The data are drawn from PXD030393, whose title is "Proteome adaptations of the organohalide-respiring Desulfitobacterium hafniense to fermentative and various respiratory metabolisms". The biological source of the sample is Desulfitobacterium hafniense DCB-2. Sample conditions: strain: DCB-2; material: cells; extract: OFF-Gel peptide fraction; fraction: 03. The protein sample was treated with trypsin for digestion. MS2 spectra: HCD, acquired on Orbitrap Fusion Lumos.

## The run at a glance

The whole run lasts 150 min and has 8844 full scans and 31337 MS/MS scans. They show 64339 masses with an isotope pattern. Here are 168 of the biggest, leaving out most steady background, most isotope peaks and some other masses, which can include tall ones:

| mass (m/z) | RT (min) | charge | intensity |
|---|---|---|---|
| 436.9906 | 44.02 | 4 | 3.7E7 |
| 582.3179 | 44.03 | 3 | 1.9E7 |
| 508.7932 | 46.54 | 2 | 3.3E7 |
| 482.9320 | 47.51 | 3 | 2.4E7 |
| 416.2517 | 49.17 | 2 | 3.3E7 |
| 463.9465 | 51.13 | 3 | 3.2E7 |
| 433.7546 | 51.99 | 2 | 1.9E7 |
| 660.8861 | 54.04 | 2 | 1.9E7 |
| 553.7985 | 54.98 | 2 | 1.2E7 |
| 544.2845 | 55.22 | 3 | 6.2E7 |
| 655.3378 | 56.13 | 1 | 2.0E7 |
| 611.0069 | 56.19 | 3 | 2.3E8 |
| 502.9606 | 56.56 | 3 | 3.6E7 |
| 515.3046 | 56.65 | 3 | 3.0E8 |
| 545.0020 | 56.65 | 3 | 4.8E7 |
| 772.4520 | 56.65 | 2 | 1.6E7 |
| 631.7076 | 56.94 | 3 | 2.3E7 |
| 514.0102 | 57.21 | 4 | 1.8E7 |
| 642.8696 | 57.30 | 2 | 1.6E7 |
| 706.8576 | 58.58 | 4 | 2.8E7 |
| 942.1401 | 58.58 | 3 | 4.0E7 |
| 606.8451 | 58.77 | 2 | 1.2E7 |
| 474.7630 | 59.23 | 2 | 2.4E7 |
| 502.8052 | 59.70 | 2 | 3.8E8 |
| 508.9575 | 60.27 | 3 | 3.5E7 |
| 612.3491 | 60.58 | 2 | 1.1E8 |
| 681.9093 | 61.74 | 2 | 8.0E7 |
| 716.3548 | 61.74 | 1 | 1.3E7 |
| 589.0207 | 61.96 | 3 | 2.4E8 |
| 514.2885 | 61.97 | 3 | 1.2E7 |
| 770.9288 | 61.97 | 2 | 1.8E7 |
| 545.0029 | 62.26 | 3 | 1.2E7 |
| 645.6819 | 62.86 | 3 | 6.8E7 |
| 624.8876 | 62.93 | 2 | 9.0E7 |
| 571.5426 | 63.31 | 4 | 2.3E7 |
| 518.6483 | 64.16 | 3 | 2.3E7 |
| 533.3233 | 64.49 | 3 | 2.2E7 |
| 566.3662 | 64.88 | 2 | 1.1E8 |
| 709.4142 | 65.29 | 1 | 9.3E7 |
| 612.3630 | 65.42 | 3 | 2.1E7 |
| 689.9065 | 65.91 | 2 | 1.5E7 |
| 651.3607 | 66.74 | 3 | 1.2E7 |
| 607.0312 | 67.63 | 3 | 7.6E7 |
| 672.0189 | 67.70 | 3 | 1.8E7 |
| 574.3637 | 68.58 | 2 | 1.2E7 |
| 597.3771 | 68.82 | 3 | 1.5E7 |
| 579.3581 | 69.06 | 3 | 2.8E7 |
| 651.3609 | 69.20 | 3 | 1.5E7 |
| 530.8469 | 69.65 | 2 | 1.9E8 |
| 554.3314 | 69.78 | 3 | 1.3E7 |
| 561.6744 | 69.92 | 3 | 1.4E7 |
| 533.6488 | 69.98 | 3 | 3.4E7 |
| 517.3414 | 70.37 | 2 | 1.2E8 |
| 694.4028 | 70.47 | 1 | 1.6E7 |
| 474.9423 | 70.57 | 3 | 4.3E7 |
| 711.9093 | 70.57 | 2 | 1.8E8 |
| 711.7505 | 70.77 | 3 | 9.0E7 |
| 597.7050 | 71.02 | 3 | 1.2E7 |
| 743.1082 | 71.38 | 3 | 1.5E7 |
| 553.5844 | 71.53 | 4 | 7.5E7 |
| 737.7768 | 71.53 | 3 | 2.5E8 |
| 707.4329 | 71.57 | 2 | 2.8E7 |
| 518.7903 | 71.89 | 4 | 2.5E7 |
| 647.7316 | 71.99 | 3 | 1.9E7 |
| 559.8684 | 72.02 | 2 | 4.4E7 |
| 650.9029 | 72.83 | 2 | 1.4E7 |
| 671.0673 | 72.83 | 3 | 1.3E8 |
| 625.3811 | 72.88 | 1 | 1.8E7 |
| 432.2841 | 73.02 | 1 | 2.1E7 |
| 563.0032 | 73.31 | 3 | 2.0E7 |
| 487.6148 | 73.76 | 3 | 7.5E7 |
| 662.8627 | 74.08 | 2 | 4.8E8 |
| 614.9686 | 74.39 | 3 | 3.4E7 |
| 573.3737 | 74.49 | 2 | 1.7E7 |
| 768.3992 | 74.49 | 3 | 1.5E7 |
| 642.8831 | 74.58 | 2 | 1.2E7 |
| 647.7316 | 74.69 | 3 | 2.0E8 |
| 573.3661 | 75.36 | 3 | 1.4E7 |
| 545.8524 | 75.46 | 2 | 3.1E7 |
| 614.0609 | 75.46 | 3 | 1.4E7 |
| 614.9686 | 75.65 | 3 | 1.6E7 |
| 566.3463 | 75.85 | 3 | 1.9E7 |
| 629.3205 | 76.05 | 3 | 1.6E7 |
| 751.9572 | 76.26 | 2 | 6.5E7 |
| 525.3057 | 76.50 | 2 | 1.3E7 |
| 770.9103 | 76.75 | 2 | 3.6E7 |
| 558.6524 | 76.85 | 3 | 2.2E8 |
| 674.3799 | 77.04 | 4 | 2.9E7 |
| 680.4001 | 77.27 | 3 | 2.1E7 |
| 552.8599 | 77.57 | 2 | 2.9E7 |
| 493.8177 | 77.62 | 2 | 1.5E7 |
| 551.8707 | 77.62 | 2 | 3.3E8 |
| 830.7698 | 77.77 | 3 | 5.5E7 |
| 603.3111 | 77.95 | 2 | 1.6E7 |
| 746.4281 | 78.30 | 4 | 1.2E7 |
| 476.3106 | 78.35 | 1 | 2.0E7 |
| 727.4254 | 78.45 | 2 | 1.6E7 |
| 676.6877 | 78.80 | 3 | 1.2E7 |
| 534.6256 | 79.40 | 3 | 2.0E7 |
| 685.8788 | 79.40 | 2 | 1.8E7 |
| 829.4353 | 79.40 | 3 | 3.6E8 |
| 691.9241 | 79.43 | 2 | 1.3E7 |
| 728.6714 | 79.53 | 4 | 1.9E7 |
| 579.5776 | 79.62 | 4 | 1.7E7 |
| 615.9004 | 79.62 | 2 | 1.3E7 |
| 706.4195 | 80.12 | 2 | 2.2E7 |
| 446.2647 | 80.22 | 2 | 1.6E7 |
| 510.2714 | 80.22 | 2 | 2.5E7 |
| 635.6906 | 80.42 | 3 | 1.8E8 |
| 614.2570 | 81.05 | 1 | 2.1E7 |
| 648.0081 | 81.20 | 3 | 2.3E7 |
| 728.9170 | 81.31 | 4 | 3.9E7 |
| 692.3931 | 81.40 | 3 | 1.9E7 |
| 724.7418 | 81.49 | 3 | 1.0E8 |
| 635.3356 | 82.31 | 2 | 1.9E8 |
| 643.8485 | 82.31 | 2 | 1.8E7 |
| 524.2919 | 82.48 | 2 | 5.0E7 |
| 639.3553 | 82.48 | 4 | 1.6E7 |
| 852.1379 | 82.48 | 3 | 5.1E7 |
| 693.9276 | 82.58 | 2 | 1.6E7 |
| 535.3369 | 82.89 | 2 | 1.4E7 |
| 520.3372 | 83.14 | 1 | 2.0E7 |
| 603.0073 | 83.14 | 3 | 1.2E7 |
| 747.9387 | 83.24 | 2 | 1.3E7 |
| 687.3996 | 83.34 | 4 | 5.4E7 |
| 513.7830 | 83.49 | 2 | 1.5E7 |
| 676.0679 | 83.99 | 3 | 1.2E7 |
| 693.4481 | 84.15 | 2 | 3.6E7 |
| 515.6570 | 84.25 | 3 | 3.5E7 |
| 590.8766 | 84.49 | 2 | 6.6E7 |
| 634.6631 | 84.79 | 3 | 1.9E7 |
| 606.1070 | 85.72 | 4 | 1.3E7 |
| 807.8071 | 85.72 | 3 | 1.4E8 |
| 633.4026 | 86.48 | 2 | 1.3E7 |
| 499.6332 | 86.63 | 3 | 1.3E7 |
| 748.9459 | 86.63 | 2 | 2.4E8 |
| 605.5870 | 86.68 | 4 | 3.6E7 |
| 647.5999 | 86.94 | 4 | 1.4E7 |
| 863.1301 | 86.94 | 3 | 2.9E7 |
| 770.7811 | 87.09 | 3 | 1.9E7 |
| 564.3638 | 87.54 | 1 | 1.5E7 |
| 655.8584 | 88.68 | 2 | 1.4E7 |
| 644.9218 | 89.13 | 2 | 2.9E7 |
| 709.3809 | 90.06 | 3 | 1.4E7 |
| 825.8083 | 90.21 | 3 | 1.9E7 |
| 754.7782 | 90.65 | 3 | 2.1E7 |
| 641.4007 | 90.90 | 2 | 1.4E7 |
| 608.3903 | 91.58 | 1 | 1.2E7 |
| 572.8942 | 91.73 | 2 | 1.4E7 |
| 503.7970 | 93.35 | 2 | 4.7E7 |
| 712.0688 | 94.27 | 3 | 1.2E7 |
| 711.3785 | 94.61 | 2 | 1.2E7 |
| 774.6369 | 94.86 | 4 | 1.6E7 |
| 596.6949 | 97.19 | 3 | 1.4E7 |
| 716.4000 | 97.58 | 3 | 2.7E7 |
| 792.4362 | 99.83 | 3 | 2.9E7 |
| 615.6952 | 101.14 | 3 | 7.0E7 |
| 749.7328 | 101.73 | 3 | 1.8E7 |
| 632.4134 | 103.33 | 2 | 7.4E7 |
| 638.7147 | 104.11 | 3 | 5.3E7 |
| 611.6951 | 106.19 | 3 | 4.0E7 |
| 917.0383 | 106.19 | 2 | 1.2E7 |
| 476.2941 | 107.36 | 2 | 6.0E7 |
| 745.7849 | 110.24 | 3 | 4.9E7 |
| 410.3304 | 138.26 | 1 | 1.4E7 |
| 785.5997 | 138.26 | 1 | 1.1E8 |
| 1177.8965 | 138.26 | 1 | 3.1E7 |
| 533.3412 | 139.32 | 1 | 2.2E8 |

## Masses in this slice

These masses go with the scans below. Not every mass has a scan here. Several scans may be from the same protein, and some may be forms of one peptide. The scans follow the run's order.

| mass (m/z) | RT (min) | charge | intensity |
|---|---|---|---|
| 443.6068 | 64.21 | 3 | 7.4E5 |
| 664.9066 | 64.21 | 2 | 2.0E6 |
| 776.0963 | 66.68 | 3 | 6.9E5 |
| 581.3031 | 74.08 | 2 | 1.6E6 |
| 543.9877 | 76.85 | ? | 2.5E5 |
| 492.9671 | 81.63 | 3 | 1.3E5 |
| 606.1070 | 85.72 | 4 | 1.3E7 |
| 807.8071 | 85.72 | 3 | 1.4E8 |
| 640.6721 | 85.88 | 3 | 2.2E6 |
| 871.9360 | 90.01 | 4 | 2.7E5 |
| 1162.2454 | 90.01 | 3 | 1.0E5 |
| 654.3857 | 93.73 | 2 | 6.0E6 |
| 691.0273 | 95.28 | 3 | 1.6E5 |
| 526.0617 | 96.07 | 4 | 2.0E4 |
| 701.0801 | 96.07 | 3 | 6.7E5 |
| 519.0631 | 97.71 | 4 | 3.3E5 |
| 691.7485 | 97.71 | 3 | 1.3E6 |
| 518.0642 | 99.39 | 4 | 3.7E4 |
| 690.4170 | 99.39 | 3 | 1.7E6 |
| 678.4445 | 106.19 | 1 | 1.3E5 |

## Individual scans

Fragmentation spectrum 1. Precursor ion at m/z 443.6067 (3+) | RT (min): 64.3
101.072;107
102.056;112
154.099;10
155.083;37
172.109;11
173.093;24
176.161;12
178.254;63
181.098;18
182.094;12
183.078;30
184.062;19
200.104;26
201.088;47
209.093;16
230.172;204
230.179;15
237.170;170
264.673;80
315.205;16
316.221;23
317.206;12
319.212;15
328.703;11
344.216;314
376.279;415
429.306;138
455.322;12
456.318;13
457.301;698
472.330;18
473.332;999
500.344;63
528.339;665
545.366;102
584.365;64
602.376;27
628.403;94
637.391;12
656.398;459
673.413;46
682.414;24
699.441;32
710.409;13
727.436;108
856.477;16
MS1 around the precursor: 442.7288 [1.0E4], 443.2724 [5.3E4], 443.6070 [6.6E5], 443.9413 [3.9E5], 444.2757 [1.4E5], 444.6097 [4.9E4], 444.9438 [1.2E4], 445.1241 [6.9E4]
Identified fragments: 376.279 y1 +K(tmt); 473.332 y2 +P; 237.170 y2^2; 602.376 y3 +E; 673.413 y4 +A; 344.216 b1 +(tmt)-N; 457.301 b2 +L; 528.339 b3 +A; 656.398 b4 +Q; 727.436 b5 +A; 856.477 b6 +E; 455.322 y2-H2O; 584.365 y3-H2O; 710.409 b5-NH3; 316.221 a1; 429.306 a2; 500.344 a3; 628.403 a4; 699.441 a5; 172.109 internal AQ-CO; 173.093 internal AE-CO; 183.078 internal AE-H2O; 200.104 internal AQ; 201.088 internal AE; 101.072 Q immonium; 102.056 E immonium; 230.172 tag ion
Possible identities:
#1 (tmt)-NLAQAEPK(tmt): confident, 99%
From: Pyruvate:ferredoxin oxidoreductase (Dhaf_0054, B8FY18)

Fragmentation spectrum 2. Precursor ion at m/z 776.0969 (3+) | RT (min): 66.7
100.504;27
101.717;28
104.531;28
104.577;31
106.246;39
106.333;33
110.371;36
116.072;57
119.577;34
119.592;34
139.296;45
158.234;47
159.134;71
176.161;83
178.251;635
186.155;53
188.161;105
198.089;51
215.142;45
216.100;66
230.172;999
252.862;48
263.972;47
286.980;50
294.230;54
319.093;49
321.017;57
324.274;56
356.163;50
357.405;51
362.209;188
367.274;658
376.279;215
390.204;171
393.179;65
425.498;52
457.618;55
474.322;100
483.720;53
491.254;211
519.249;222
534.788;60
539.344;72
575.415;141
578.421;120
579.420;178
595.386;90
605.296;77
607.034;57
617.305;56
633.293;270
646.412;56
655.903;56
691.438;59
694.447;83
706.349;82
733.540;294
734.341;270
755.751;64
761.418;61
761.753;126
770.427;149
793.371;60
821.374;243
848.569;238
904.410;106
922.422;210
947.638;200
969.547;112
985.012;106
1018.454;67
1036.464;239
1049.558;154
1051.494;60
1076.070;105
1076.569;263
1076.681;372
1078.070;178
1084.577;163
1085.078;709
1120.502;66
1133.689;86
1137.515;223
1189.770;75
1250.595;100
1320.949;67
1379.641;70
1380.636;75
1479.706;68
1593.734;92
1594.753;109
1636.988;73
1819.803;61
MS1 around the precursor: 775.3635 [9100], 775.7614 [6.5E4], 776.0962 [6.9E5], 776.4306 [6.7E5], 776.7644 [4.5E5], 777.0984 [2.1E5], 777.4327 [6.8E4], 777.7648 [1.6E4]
Identified fragments: 376.279 y1 +K(tmt); 733.540 y2 +K(tmt); 367.274 y2^2; 848.569 y3 +D; 947.638 y4 +V; 474.322 y4^2; 1076.681 y5 +E; 1189.770 y6 +I; 595.386 y6^2; 390.204 b1 +(tmt)-C(cam); 519.249 b2 +E; 633.293 b3 +N; 734.341 b4 +T; 821.374 b5 +S; 922.422 b6 +T; 1036.464 b7 +N; 1137.515 b8 +T; 1250.595 b9 +I; 1379.641 b10 +E; 1593.734 b12 +VD; 904.410 b6-H2O; 1018.454 b7-H2O; 362.209 a1; 491.254 a2; 605.296 a3; 706.349 a4; 770.427 parent-NH3^3; 198.089 internal NT-H2O; 215.142 internal TI; 216.100 internal NT; 230.172 tag ion; 1380.636 b10 isotope
Possible identities:
#1 (tmt)-C(cam)ENTSTNTIEVDK(tmt)K(tmt): confident, 99%
From: SHOCT domain-containing protein (Dhaf_2151, B8FS47)

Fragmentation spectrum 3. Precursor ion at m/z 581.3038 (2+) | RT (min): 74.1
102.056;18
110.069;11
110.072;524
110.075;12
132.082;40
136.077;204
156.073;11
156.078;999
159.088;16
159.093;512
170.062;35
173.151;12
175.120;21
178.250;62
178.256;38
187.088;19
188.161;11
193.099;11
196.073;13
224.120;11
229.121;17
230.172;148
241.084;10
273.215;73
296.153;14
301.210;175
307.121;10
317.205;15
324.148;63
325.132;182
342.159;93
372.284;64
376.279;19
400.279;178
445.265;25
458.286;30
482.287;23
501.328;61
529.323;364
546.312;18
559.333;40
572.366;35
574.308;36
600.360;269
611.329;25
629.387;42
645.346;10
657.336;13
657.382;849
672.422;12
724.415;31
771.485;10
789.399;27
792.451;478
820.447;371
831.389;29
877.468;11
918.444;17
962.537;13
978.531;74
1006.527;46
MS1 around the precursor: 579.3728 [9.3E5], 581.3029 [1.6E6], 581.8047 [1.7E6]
Identified fragments: 156.078 y1 +H; 342.159 y2 +W; 301.210 b1 +(tmt)-A; 400.279 b2 +V; 529.323 b3 +E; 600.360 b4 +A; 657.382 b5 +G; 820.447 b6 +Y; 1006.527 b7 +W; 324.148 y2-H2O; 273.215 a1; 372.284 a2; 501.328 a3; 572.366 a4; 629.387 a5; 792.451 a6; 978.531 a7; 229.121 internal VE; 102.056 E immonium; 110.072 H immonium; 136.077 Y immonium; 159.093 W immonium; 230.172 tag ion
Possible identities:
#1 (tmt)-AVEAGYWH: confident, 99%
From: Pyruvate:ferredoxin oxidoreductase (Dhaf_0054, B8FY18)

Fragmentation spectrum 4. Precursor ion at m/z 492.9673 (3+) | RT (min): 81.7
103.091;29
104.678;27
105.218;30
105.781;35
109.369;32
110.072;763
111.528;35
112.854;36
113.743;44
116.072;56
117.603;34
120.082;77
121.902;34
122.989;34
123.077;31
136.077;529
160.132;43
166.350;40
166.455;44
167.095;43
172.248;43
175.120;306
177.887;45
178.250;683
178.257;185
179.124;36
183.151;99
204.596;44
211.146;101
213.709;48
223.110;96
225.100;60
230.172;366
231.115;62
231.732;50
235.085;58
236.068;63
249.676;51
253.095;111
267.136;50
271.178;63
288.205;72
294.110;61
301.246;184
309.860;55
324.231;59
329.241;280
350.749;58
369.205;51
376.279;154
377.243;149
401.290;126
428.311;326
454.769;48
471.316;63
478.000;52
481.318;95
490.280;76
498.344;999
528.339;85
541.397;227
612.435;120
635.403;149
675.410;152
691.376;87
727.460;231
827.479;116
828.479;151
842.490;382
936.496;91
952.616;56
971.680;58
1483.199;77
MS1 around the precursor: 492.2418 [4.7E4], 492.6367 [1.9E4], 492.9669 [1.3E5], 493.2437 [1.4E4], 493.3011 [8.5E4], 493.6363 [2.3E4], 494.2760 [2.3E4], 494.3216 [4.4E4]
Identified fragments: 175.120 y1 +R; 288.205 y2 +L; 401.290 y3 +L; 498.344 y4 +P; 249.676 y4^2; 635.403 y5 +H; 936.496 y8 +ADD; 329.241 b1 +(tmt)-V; 428.311 b2 +V; 541.397 b3 +I; 612.435 b4 +A; 727.460 b5 +D; 842.490 b6 +D; 490.280 b7^2 +H; 271.178 y2-NH3; 481.318 y4-NH3; 301.246 a1; 183.151 internal PL-CO; 211.146 internal PL; 225.100 internal DH-CO; 253.095 internal DH; 324.231 internal PLL; 110.072 H immonium; 230.172 tag ion
Possible identities:
#1 (tmt)-VVIADDHPLLR: confident, 99%
From: Stage 0 sporulation protein A homolog (Dhaf_2789, B8FX94)

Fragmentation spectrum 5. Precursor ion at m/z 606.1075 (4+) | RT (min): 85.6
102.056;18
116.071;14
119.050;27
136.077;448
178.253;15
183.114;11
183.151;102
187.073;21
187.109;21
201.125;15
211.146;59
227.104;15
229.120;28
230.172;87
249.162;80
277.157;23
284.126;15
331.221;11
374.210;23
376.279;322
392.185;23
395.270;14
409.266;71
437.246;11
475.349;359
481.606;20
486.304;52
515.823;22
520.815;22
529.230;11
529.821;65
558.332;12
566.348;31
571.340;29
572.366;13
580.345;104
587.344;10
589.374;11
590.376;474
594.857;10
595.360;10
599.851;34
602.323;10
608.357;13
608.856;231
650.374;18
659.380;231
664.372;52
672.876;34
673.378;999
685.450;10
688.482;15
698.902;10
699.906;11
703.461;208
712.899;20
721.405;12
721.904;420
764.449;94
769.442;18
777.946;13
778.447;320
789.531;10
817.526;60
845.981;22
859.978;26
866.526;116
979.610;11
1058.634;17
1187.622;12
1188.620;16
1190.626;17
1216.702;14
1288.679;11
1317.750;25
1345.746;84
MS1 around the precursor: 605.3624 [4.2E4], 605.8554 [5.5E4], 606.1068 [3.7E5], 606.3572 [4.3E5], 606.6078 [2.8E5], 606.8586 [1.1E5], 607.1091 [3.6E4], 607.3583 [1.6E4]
Identified fragments: 376.279 y1 +K(tmt); 475.349 y2 +V; 590.376 y3 +D; 703.461 y4 +L; 866.526 y5 +Y; 979.610 y6 +L; 331.221 b1 +(tmt)-T; 688.482 b2 +K(tmt); 817.526 b3 +E; 409.266 b3^2; 486.304 b5^2 +PG; 1058.634 b6 +S; 529.821 b6^2; 580.345 b7^2 +T; 1216.702 b8 +G; 608.856 b8^2; 1345.746 b9 +E; 673.378 b9^2; 721.904 b10^2 +P; 778.447 b11^2 +L; 859.978 b12^2 +Y; 572.366 y3-H2O; 685.450 y4-H2O; 520.815 b6-H2O^2; 571.340 b7-H2O^2; 599.851 b8-H2O^2; 664.372 b9-H2O^2; 712.899 b10-H2O^2; 769.442 b11-H2O^2; 789.531 a3; 1317.750 a9; 183.151 internal PL-CO; 187.073 internal GE; 201.125 internal LD-CO; 211.146 internal PL; 227.104 internal EP; 229.120 internal LD; 249.162 internal LY-CO; 277.157 internal LY; 284.126 internal EPG; 374.210 internal PLY; 392.185 internal YLD; 529.230 internal PGSTGE; 602.323 internal PLYLD; 102.056 E immonium; 136.077 Y immonium; 230.172 tag ion
Possible identities:
#1 (tmt)-TK(tmt)EPGSTGEPLYLDVK(tmt): confident, 99%
From: Pyruvate:ferredoxin oxidoreductase (Dhaf_0054, B8FY18)

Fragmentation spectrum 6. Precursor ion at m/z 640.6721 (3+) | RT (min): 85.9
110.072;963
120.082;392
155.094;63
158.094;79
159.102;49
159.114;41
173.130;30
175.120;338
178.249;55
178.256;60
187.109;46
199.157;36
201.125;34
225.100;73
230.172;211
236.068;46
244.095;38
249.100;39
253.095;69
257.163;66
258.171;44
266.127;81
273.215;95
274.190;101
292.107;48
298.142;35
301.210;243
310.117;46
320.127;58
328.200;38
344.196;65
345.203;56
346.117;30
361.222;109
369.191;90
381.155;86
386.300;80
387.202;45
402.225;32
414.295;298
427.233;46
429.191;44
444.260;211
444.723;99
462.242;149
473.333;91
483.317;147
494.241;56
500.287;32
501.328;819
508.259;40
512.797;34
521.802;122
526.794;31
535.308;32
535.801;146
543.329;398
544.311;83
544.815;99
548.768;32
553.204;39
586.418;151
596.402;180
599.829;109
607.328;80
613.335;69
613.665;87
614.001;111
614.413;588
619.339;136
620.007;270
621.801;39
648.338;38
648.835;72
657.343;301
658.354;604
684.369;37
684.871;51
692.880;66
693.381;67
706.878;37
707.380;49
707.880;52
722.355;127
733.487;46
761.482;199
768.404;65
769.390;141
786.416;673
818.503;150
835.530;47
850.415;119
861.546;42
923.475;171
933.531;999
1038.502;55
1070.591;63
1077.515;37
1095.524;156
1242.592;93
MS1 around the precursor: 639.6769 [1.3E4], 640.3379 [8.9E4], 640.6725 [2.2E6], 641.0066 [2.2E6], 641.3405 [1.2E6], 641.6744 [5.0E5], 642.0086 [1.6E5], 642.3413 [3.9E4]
Identified fragments: 175.120 y1 +R; 274.190 y2 +V; 361.222 y3 +S; 508.259 y4 +M(ox); 607.328 y5 +V; 722.355 y6 +D; 850.415 y7 +Q; 494.241 y8^2 +H; 301.210 b1 +(tmt)-A; 414.295 b2 +L; 501.328 b3 +S; 614.413 b4 +I; 761.482 b5 +F; 818.503 b6 +G; 933.531 b7 +D; 1070.591 b8 +H; 535.801 b8^2; 599.829 b9^2 +Q; 657.343 b10^2 +D; 706.878 b11^2 +V; 158.094 y1-NH3; 257.163 y2-NH3; 344.196 y3-NH3; 444.260 y4-CH4SO; 543.329 y5-CH4SO; 658.354 y6-CH4SO; 786.416 y7-CH4SO; 923.475 y8-CH4SO; 462.242 y8-CH4SO^2; 1038.502 y9-CH4SO; 1095.524 y10-CH4SO; 1242.592 y11-CH4SO; 483.317 b3-H2O; 596.402 b4-H2O; 526.794 b8-H2O^2; 648.338 b10-H2O^2; 648.835 b10-NH3^2; 273.215 a1; 386.300 a2; 473.333 a3; 586.418 a4; 733.487 a5; 619.339 parent-CH4SO^3; 159.114 internal SV-CO; 173.130 internal LS-CO; 187.109 internal SV; 201.125 internal LS; 225.100 internal DH-CO; 244.095 internal QD; 253.095 internal DH; 266.127 internal HQ; 310.117 internal GDH; 320.127 internal FGD; 381.155 internal DHQ; 110.072 H immonium; 120.082 F immonium; 230.172 tag ion; 707.380 b11^2 isotope; 707.880 b11^2 2nd isotope
Possible identities:
#1 (tmt)-ALSIFGDHQDVM(ox)SVR: confident, 99%
From: Pyruvate:ferredoxin oxidoreductase (Dhaf_0054, B8FY18)

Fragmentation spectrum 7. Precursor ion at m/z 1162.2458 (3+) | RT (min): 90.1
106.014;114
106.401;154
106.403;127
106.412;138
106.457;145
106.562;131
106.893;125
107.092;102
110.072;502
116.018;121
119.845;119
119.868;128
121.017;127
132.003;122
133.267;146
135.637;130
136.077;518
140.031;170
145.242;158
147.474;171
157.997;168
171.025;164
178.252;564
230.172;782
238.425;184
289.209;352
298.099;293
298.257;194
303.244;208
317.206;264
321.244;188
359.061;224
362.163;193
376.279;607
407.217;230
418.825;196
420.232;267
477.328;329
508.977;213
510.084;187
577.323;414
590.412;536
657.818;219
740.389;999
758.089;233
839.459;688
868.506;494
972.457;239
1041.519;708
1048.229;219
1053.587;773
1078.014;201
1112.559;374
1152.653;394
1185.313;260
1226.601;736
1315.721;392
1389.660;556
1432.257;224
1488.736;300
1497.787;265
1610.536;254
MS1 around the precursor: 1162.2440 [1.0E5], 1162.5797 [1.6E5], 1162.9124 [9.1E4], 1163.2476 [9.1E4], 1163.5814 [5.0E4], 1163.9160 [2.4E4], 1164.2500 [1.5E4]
Identified fragments: 376.279 y1 +K(tmt); 477.328 y2 +T; 590.412 y3 +L; 868.506 y5 +YD; 1053.587 y7 +GQ; 1152.653 y8 +V; 1315.721 y9 +Y; 317.206 b1 +(tmt)-S; 577.323 b3 +PY; 740.389 b4 +Y; 839.459 b5 +V; 1041.519 b7 +SD; 1112.559 b8 +A; 1226.601 b9 +N; 1389.660 b10 +Y; 1488.736 b11 +V; 1497.787 y11-NH3; 289.209 a1; 298.099 internal C(cam)H; 110.072 H immonium; 136.077 Y immonium; 230.172 tag ion
Possible identities:
#1 (tmt)-SPYYVSDANYVAC(cam)HNQAYVGQYDLTK(tmt): confident, 99%
From: Pyruvate:ferredoxin oxidoreductase (Dhaf_0054, B8FY18)

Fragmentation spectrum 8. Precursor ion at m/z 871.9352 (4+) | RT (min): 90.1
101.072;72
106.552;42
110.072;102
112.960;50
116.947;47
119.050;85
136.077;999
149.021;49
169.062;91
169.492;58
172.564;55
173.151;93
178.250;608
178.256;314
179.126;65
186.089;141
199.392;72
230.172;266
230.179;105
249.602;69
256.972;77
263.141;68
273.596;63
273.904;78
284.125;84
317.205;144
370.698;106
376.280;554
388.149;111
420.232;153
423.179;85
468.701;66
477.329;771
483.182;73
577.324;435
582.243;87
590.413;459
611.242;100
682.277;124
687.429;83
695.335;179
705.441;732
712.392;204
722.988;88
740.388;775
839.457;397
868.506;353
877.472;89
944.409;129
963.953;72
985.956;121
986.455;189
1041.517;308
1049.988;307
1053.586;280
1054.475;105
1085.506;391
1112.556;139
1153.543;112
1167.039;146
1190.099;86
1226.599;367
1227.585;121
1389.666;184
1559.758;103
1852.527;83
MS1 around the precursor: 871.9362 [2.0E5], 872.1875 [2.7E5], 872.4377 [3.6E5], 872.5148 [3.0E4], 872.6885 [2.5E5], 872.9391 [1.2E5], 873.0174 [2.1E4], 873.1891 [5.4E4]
Same neutral mass as scan 7, at another charge and at about the same time. Shared peaks include scan 7's b8, b9, b10, y1, y2, y3, y5 and y7.
Identified fragments: 376.280 y1 +K(tmt); 477.329 y2 +T; 590.413 y3 +L; 705.441 y4 +D; 868.506 y5 +Y; 1053.586 y7 +GQ; 317.205 b1 +(tmt)-S; 577.324 b3 +PY; 740.388 b4 +Y; 839.457 b5 +V; 1041.517 b7 +SD; 1112.556 b8 +A; 1226.599 b9 +N; 1389.666 b10 +Y; 1559.758 b12 +VA; 985.956 b15^2 +C(cam)HN; 1049.988 b16^2 +Q; 1085.506 b17^2 +A; 1167.039 b18^2 +Y; 687.429 y4-H2O; 712.392 a4; 186.089 internal AN; 263.141 internal YV; 388.149 internal SDAN; 483.182 internal AC(cam)HN; 101.072 Q immonium; 110.072 H immonium; 136.077 Y immonium; 230.172 tag ion; 986.455 b15^2 isotope
Possible identities:
#1 (tmt)-SPYYVSDANYVAC(cam)HNQAYVGQYDLTK(tmt): confident, 99%
From: Pyruvate:ferredoxin oxidoreductase (Dhaf_0054, B8FY18)

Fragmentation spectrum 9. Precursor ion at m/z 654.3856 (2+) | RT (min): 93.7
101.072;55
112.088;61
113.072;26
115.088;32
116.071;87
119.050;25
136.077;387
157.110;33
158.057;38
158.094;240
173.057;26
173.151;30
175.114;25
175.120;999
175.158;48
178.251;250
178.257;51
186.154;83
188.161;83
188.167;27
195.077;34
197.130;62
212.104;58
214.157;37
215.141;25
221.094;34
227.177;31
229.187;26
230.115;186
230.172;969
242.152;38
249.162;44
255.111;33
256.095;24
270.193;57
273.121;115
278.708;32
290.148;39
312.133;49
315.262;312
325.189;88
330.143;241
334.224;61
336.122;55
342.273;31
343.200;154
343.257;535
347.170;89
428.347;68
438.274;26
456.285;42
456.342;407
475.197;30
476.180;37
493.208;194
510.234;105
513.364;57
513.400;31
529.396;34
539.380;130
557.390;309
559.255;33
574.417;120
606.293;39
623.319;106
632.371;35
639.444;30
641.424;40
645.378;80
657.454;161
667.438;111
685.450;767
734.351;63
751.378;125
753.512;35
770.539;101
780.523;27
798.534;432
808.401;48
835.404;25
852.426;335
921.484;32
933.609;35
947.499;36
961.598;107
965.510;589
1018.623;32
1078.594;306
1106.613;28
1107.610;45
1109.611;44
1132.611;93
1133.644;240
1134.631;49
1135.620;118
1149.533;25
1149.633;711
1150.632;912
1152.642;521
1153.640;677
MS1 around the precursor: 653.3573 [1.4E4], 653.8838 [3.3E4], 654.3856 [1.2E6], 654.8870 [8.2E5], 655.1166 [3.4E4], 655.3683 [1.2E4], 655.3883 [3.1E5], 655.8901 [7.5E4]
Identified fragments: 175.120 y1 +R; 290.148 y2 +D; 347.170 y3 +G; 510.234 y4 +Y; 623.319 y5 +L; 751.378 y6 +Q; 852.426 y7 +T; 965.510 y8 +L; 343.257 b1 +(tmt)-L; 456.342 b2 +L; 557.390 b3 +T; 685.450 b4 +Q; 798.534 b5 +L; 961.598 b6 +Y; 1018.623 b7 +G; 1133.644 b8 +D; 157.110 y1-H2O; 158.094 y1-NH3; 273.121 y2-NH3; 330.143 y3-NH3; 493.208 y4-NH3; 606.293 y5-NH3; 734.351 y6-NH3; 835.404 y7-NH3; 947.499 y8-H2O; 539.380 b3-H2O; 667.438 b4-H2O; 780.523 b5-H2O; 315.262 a1; 428.347 a2; 529.396 a3; 657.454 a4; 770.539 a5; 933.609 a6; 645.378 parent-H2O^2; 173.057 internal GD; 197.130 internal LT-H2O; 212.104 internal TQ-H2O; 214.157 internal QL-CO; 215.141 internal LT; 221.094 internal YG; 230.115 internal TQ; 242.152 internal QL; 325.189 internal LTQ-H2O; 336.122 internal YGD; 343.200 internal LTQ; 456.285 internal LTQL; 101.072 Q immonium; 112.088 R-NH3 immonium; 136.077 Y immonium; 230.172 tag ion
Possible identities:
#1 (tmt)-LLTQLYGDR: leaning, 80%
#2 (tmt)-LITQLYGDR: doubtful, 15%
Leucine and isoleucine cannot be told apart here.
From: Pyruvate:ferredoxin oxidoreductase (Dhaf_0054, B8FY18)

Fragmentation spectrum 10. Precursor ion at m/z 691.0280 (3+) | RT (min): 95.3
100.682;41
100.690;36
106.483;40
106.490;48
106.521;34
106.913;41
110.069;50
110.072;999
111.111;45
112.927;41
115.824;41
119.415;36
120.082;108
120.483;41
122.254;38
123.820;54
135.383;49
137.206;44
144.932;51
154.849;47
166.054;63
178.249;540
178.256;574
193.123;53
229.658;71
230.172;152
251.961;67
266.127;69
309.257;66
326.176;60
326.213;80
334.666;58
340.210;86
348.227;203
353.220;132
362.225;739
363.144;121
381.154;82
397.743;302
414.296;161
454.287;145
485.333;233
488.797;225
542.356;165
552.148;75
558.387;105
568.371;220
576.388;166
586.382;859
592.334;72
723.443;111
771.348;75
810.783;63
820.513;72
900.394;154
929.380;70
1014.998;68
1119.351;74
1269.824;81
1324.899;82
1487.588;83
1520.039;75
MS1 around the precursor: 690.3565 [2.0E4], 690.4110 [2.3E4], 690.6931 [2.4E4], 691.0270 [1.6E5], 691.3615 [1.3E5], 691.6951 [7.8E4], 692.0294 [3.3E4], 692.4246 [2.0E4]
Identified fragments: 166.054 y1 +M(ox); 414.296 b2 +(tmt)-AL; 485.333 b3 +A; 586.382 b4 +T; 723.443 b5 +H; 362.225 b5^2; 397.743 b6^2 +A; 454.287 b7^2 +L; 900.394 y8-CH4SO; 568.371 b4-H2O; 353.220 b5-H2O^2; 488.797 b8-H2O^2; 558.387 a4; 266.127 internal HQ; 381.154 internal DHQ; 110.072 H immonium; 120.082 F immonium; 230.172 tag ion
Possible identities:
#1 (tmt)-ALATHALSIFGDHQDVM(ox): tentative, 50%
#2 (tmt)-ALATHALSIFGDH(ox)QDVM: doubtful, 5%
Same sequence; the site is what is uncertain.
From: Pyruvate:ferredoxin oxidoreductase (Dhaf_0054, B8FY18), if the peptide is right

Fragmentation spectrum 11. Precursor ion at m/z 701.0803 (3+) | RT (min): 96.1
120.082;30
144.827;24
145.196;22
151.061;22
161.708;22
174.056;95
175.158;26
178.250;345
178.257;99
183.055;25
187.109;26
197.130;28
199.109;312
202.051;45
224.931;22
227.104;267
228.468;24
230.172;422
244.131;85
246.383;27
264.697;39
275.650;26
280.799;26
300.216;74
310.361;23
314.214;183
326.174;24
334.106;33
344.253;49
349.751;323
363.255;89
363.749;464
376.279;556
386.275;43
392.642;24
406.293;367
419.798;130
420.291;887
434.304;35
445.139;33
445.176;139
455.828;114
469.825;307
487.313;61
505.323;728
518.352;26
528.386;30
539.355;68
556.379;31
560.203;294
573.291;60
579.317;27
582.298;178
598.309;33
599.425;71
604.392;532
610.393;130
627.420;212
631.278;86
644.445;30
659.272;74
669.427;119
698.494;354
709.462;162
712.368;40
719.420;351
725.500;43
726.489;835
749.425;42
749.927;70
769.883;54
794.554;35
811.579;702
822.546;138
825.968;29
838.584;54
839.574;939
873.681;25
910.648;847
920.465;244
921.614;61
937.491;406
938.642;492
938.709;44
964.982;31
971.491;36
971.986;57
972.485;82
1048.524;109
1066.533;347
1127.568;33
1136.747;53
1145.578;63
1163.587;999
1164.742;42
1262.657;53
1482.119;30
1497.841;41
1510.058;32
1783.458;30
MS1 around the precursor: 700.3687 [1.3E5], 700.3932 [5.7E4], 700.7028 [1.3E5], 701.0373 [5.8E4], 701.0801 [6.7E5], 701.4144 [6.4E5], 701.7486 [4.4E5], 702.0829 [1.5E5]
Identified fragments: 376.279 y1 +K(tmt); 505.323 y2 +E; 604.392 y3 +V; 719.420 y4 +D; 937.491 y5 +W(diox); 1066.533 y6 +E; 1163.587 y7 +P; 582.298 y7^2; 1262.657 y8 +V; 386.275 b1 +(tmt)-R; 556.379 b3 +GI; 627.420 b4 +A; 314.214 b4^2; 726.489 b5 +V; 363.749 b5^2; 839.574 b6 +I; 420.291 b6^2; 938.642 b7 +V; 469.825 b7^2; 518.352 b8^2 +P; 1164.742 b9 +E; 1497.841 b11 +W(diox)D; 749.425 b11^2; 487.313 y2-H2O; 920.465 y5-NH3; 1048.524 y6-H2O; 1145.578 y7-H2O; 573.291 y7-H2O^2; 539.355 b3-NH3; 610.393 b4-NH3; 709.462 b5-NH3; 822.546 b6-NH3; 921.614 b7-NH3; 528.386 a3; 599.425 a4; 698.494 a5; 811.579 a6; 910.648 a7; 1136.747 a9; 197.130 internal VP; 199.109 internal PE-CO; 227.104 internal PE; 326.174 internal VPE; 334.106 internal W(diox)D; 445.176 internal PEW(diox); 560.203 internal PEW(diox)D; 659.272 internal PEW(diox)DV; 230.172 tag ion; 749.927 b11^2 isotope
Possible identities:
#1 (tmt)-RGIAVIVPEW(diox)DVEK(tmt): fairly confident, 90%
From: Pyruvate:ferredoxin oxidoreductase (Dhaf_0054, B8FY18)

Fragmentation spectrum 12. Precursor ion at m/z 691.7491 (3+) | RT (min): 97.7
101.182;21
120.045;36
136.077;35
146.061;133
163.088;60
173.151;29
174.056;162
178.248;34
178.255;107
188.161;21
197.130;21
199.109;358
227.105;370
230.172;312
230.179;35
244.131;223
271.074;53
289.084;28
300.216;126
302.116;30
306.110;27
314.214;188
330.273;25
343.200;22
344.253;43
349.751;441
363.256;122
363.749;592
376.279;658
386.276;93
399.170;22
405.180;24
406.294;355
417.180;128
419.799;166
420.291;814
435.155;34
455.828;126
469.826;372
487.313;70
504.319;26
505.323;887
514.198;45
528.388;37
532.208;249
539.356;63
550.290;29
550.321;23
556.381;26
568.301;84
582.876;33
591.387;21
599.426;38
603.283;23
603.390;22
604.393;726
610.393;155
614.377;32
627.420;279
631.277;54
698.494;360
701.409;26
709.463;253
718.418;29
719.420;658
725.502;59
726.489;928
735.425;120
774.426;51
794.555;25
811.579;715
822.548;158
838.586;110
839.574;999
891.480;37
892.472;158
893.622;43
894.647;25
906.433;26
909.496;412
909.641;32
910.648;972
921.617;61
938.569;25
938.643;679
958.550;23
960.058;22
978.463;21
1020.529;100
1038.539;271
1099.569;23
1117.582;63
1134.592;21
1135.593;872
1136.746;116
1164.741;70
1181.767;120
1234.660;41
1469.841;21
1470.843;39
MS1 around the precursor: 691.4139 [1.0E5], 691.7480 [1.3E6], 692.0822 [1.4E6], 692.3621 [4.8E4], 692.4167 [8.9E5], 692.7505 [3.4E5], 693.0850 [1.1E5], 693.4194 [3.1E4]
Compared with scan 11, the neutral mass is about 27.99 Da lighter. Recurring here: scan 11's b6^2, b7, b7^2, b9, y1, y2, y3 and y4. Moved by the same mass, divided by the ion's charge: that scan's b11 to 1469.841, b11^2 to 735.425, y5 to 909.496, y6 to 1038.539, y7 to 1135.593.
Identified fragments: 376.279 y1 +K(tmt); 505.323 y2 +E; 604.393 y3 +V; 719.420 y4 +D; 909.496 y5 +W(kyn); 1038.539 y6 +E; 1135.593 y7 +P; 568.301 y7^2; 1234.660 y8 +V; 386.276 b1 +(tmt)-R; 556.381 b3 +GI; 627.420 b4 +A; 314.214 b4^2; 726.489 b5 +V; 363.749 b5^2; 839.574 b6 +I; 420.291 b6^2; 938.643 b7 +V; 469.826 b7^2; 1164.741 b9 +PE; 582.876 b9^2; 1469.841 b11 +W(kyn)D; 735.425 b11^2; 487.313 y2-H2O; 701.409 y4-H2O; 891.480 y5-H2O; 892.472 y5-NH3; 1020.529 y6-H2O; 1117.582 y7-H2O; 539.356 b3-NH3; 610.393 b4-NH3; 709.463 b5-NH3; 822.548 b6-NH3; 921.617 b7-NH3; 528.388 a3; 599.426 a4; 698.494 a5; 811.579 a6; 910.648 a7; 1136.746 a9; 197.130 internal VP; 199.109 internal PE-CO; 227.105 internal PE; 306.110 internal W(kyn)D; 399.170 internal PEW(kyn)-H2O; 405.180 internal W(kyn)DV; 417.180 internal PEW(kyn); 435.155 internal EW(kyn)D; 532.208 internal PEW(kyn)D; 631.277 internal PEW(kyn)DV; 230.172 tag ion
Possible identities:
#1 (tmt)-RGIAVIVPEW(kyn)DVEK(tmt): fairly confident, 90%
From: Pyruvate:ferredoxin oxidoreductase (Dhaf_0054, B8FY18)

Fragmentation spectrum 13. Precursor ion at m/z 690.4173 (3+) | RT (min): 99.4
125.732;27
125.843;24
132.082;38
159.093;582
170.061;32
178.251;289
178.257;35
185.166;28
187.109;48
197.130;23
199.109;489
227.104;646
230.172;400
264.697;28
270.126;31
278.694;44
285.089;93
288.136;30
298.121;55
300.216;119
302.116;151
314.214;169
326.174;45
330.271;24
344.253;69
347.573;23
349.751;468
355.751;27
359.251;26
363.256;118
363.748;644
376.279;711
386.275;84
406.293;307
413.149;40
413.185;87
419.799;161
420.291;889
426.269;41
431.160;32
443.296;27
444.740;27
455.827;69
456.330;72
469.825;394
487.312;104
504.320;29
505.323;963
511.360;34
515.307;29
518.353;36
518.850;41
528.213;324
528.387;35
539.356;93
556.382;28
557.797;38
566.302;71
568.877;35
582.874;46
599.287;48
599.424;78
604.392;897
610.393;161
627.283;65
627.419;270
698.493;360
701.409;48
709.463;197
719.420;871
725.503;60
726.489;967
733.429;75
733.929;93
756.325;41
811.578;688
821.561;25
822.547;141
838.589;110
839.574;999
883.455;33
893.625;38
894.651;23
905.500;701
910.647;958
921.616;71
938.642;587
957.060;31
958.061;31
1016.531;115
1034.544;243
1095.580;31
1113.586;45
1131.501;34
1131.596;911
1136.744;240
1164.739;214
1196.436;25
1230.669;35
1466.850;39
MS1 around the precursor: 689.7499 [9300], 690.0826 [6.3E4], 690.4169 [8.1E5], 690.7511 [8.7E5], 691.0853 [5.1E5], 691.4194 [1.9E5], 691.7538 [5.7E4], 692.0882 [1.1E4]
Against scan 12, this peptide measures about 4.00 Da lighter. Shared peaks include scan 12's b7, b7^2, b9, b9^2, y1, y2, y3 and y4. Shifted by that mass, divided by the ion's charge: scan 12's b11^2 to 733.429, y5 to 905.500, y6 to 1034.544, y7 to 1131.596, y7^2 to 566.302.
Identified fragments: 376.279 y1 +K(tmt); 505.323 y2 +E; 604.392 y3 +V; 719.420 y4 +D; 905.500 y5 +W; 1034.544 y6 +E; 1131.596 y7 +P; 566.302 y7^2; 1230.669 y8 +V; 386.275 b1 +(tmt)-R; 443.296 b2 +G; 556.382 b3 +I; 278.694 b3^2; 627.419 b4 +A; 314.214 b4^2; 726.489 b5 +V; 363.748 b5^2; 839.574 b6 +I; 420.291 b6^2; 938.642 b7 +V; 469.825 b7^2; 518.353 b8^2 +P; 1164.739 b9 +E; 582.874 b9^2; 733.429 b11^2 +WD; 359.251 y1-NH3; 487.312 y2-H2O; 701.409 y4-H2O; 444.740 y5-NH3^2; 1016.531 y6-H2O; 1113.586 y7-H2O; 426.269 b2-NH3; 539.356 b3-NH3; 610.393 b4-NH3; 709.463 b5-NH3; 821.561 b6-H2O; 822.547 b6-NH3; 921.616 b7-NH3; 528.387 a3; 599.424 a4; 698.493 a5; 811.578 a6; 910.647 a7; 1136.744 a9; 197.130 internal VP; 199.109 internal PE-CO; 227.104 internal PE; 302.116 internal WD; 326.174 internal VPE; 413.149 internal EWD-H2O; 413.185 internal PEW; 431.160 internal EWD; 528.213 internal PEWD; 627.283 internal PEWDV; 756.325 internal PEWDVE; 159.093 W immonium; 230.172 tag ion; 518.850 b8^2 isotope; 733.929 b11^2 isotope
Possible identities:
#1 (tmt)-RGIAVIVPEWDVEK(tmt): confident, 99%
From: Pyruvate:ferredoxin oxidoreductase (Dhaf_0054, B8FY18)

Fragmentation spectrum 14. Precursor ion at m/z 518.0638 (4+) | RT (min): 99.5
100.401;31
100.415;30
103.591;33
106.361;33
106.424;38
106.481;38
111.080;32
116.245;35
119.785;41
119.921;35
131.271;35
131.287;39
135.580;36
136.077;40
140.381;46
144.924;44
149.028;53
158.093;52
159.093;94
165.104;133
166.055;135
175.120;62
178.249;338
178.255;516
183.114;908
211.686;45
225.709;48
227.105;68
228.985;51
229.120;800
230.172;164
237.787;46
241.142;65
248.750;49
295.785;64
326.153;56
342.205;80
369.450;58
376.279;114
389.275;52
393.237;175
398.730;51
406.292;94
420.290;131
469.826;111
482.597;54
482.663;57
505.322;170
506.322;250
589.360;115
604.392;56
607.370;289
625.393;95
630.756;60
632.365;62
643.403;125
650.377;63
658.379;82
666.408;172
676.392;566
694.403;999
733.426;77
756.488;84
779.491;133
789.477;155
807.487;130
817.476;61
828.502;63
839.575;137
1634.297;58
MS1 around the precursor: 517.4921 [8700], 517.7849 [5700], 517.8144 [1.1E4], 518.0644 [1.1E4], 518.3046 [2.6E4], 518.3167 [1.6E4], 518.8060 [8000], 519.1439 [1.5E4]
The same neutral mass as scan 13, in a different charge state and at about the same time. Shared peaks include that scan's b6, b6^2, b7^2, b11^2, y1, y2 and y3.
Identified fragments: 376.279 y1 +K(tmt); 505.322 y2 +E; 604.392 y3 +V; 839.575 b6; 420.290 b6^2; 469.826 b7^2 +V; 733.426 b11^2; 159.093 W immonium; 230.172 tag ion
Possible identities:
#1 (tmt)-RGIAVIVPEWDVEK(tmt): fairly confident, 90%
From: Pyruvate:ferredoxin oxidoreductase (Dhaf_0054, B8FY18)

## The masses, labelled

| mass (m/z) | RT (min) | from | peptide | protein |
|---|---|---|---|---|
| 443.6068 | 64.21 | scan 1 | (tmt)-NLAQAEPK(tmt) | Pyruvate:ferredoxin oxidoreductase (B8FY18) |
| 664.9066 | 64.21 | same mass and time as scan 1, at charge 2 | (tmt)-NLAQAEPK(tmt) | Pyruvate:ferredoxin oxidoreductase (B8FY18) |
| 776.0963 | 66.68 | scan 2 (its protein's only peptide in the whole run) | (tmt)-C(cam)ENTSTNTIEVDK(tmt)K(tmt) | SHOCT domain-containing protein (B8FS47) (rests on one peptide) |
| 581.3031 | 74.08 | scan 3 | (tmt)-AVEAGYWH | Pyruvate:ferredoxin oxidoreductase (B8FY18) |
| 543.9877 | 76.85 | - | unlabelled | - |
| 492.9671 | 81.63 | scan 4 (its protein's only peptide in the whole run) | (tmt)-VVIADDHPLLR | Stage 0 sporulation protein A homolog (B8FX94) (rests on one peptide) |
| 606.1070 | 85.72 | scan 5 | (tmt)-TK(tmt)EPGSTGEPLYLDVK(tmt) | Pyruvate:ferredoxin oxidoreductase (B8FY18) |
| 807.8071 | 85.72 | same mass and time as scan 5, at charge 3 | (tmt)-TK(tmt)EPGSTGEPLYLDVK(tmt) | Pyruvate:ferredoxin oxidoreductase (B8FY18) |
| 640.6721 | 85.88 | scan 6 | (tmt)-ALSIFGDHQDVM(ox)SVR | Pyruvate:ferredoxin oxidoreductase (B8FY18) |
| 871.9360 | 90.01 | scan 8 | (tmt)-SPYYVSDANYVAC(cam)HNQAYVGQYDLTK(tmt) | Pyruvate:ferredoxin oxidoreductase (B8FY18) |
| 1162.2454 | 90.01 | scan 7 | (tmt)-SPYYVSDANYVAC(cam)HNQAYVGQYDLTK(tmt) | Pyruvate:ferredoxin oxidoreductase (B8FY18) |
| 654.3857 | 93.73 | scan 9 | (tmt)-LLTQLYGDR (I or L uncertain) | Pyruvate:ferredoxin oxidoreductase (B8FY18) |
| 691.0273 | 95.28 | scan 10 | (tmt)-ALATHALSIFGDHQDVM(ox) (only a guess) | Pyruvate:ferredoxin oxidoreductase (B8FY18), if the peptide is right |
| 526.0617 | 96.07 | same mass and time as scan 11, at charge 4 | (tmt)-RGIAVIVPEW(diox)DVEK(tmt) | Pyruvate:ferredoxin oxidoreductase (B8FY18) |
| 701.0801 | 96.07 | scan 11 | (tmt)-RGIAVIVPEW(diox)DVEK(tmt) | Pyruvate:ferredoxin oxidoreductase (B8FY18) |
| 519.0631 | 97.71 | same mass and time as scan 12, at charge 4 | (tmt)-RGIAVIVPEW(kyn)DVEK(tmt) | Pyruvate:ferredoxin oxidoreductase (B8FY18) |
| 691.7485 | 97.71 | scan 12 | (tmt)-RGIAVIVPEW(kyn)DVEK(tmt) | Pyruvate:ferredoxin oxidoreductase (B8FY18) |
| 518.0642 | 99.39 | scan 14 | (tmt)-RGIAVIVPEWDVEK(tmt) | Pyruvate:ferredoxin oxidoreductase (B8FY18) |
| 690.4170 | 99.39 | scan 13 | (tmt)-RGIAVIVPEWDVEK(tmt) | Pyruvate:ferredoxin oxidoreductase (B8FY18) |
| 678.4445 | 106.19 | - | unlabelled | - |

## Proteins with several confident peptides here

- Scans 1, 3, 5, 6, 7, 8, 9, 11, 12, 13 and 14: 7 peptides of Pyruvate:ferredoxin oxidoreductase (Dhaf_0054, B8FY18). These scans cover residues 119-133, 329-344, 379-386, 475-500, 677-690, 825-833 and 1094-1101 of its 1176 residues. Scan 10 may belong here too.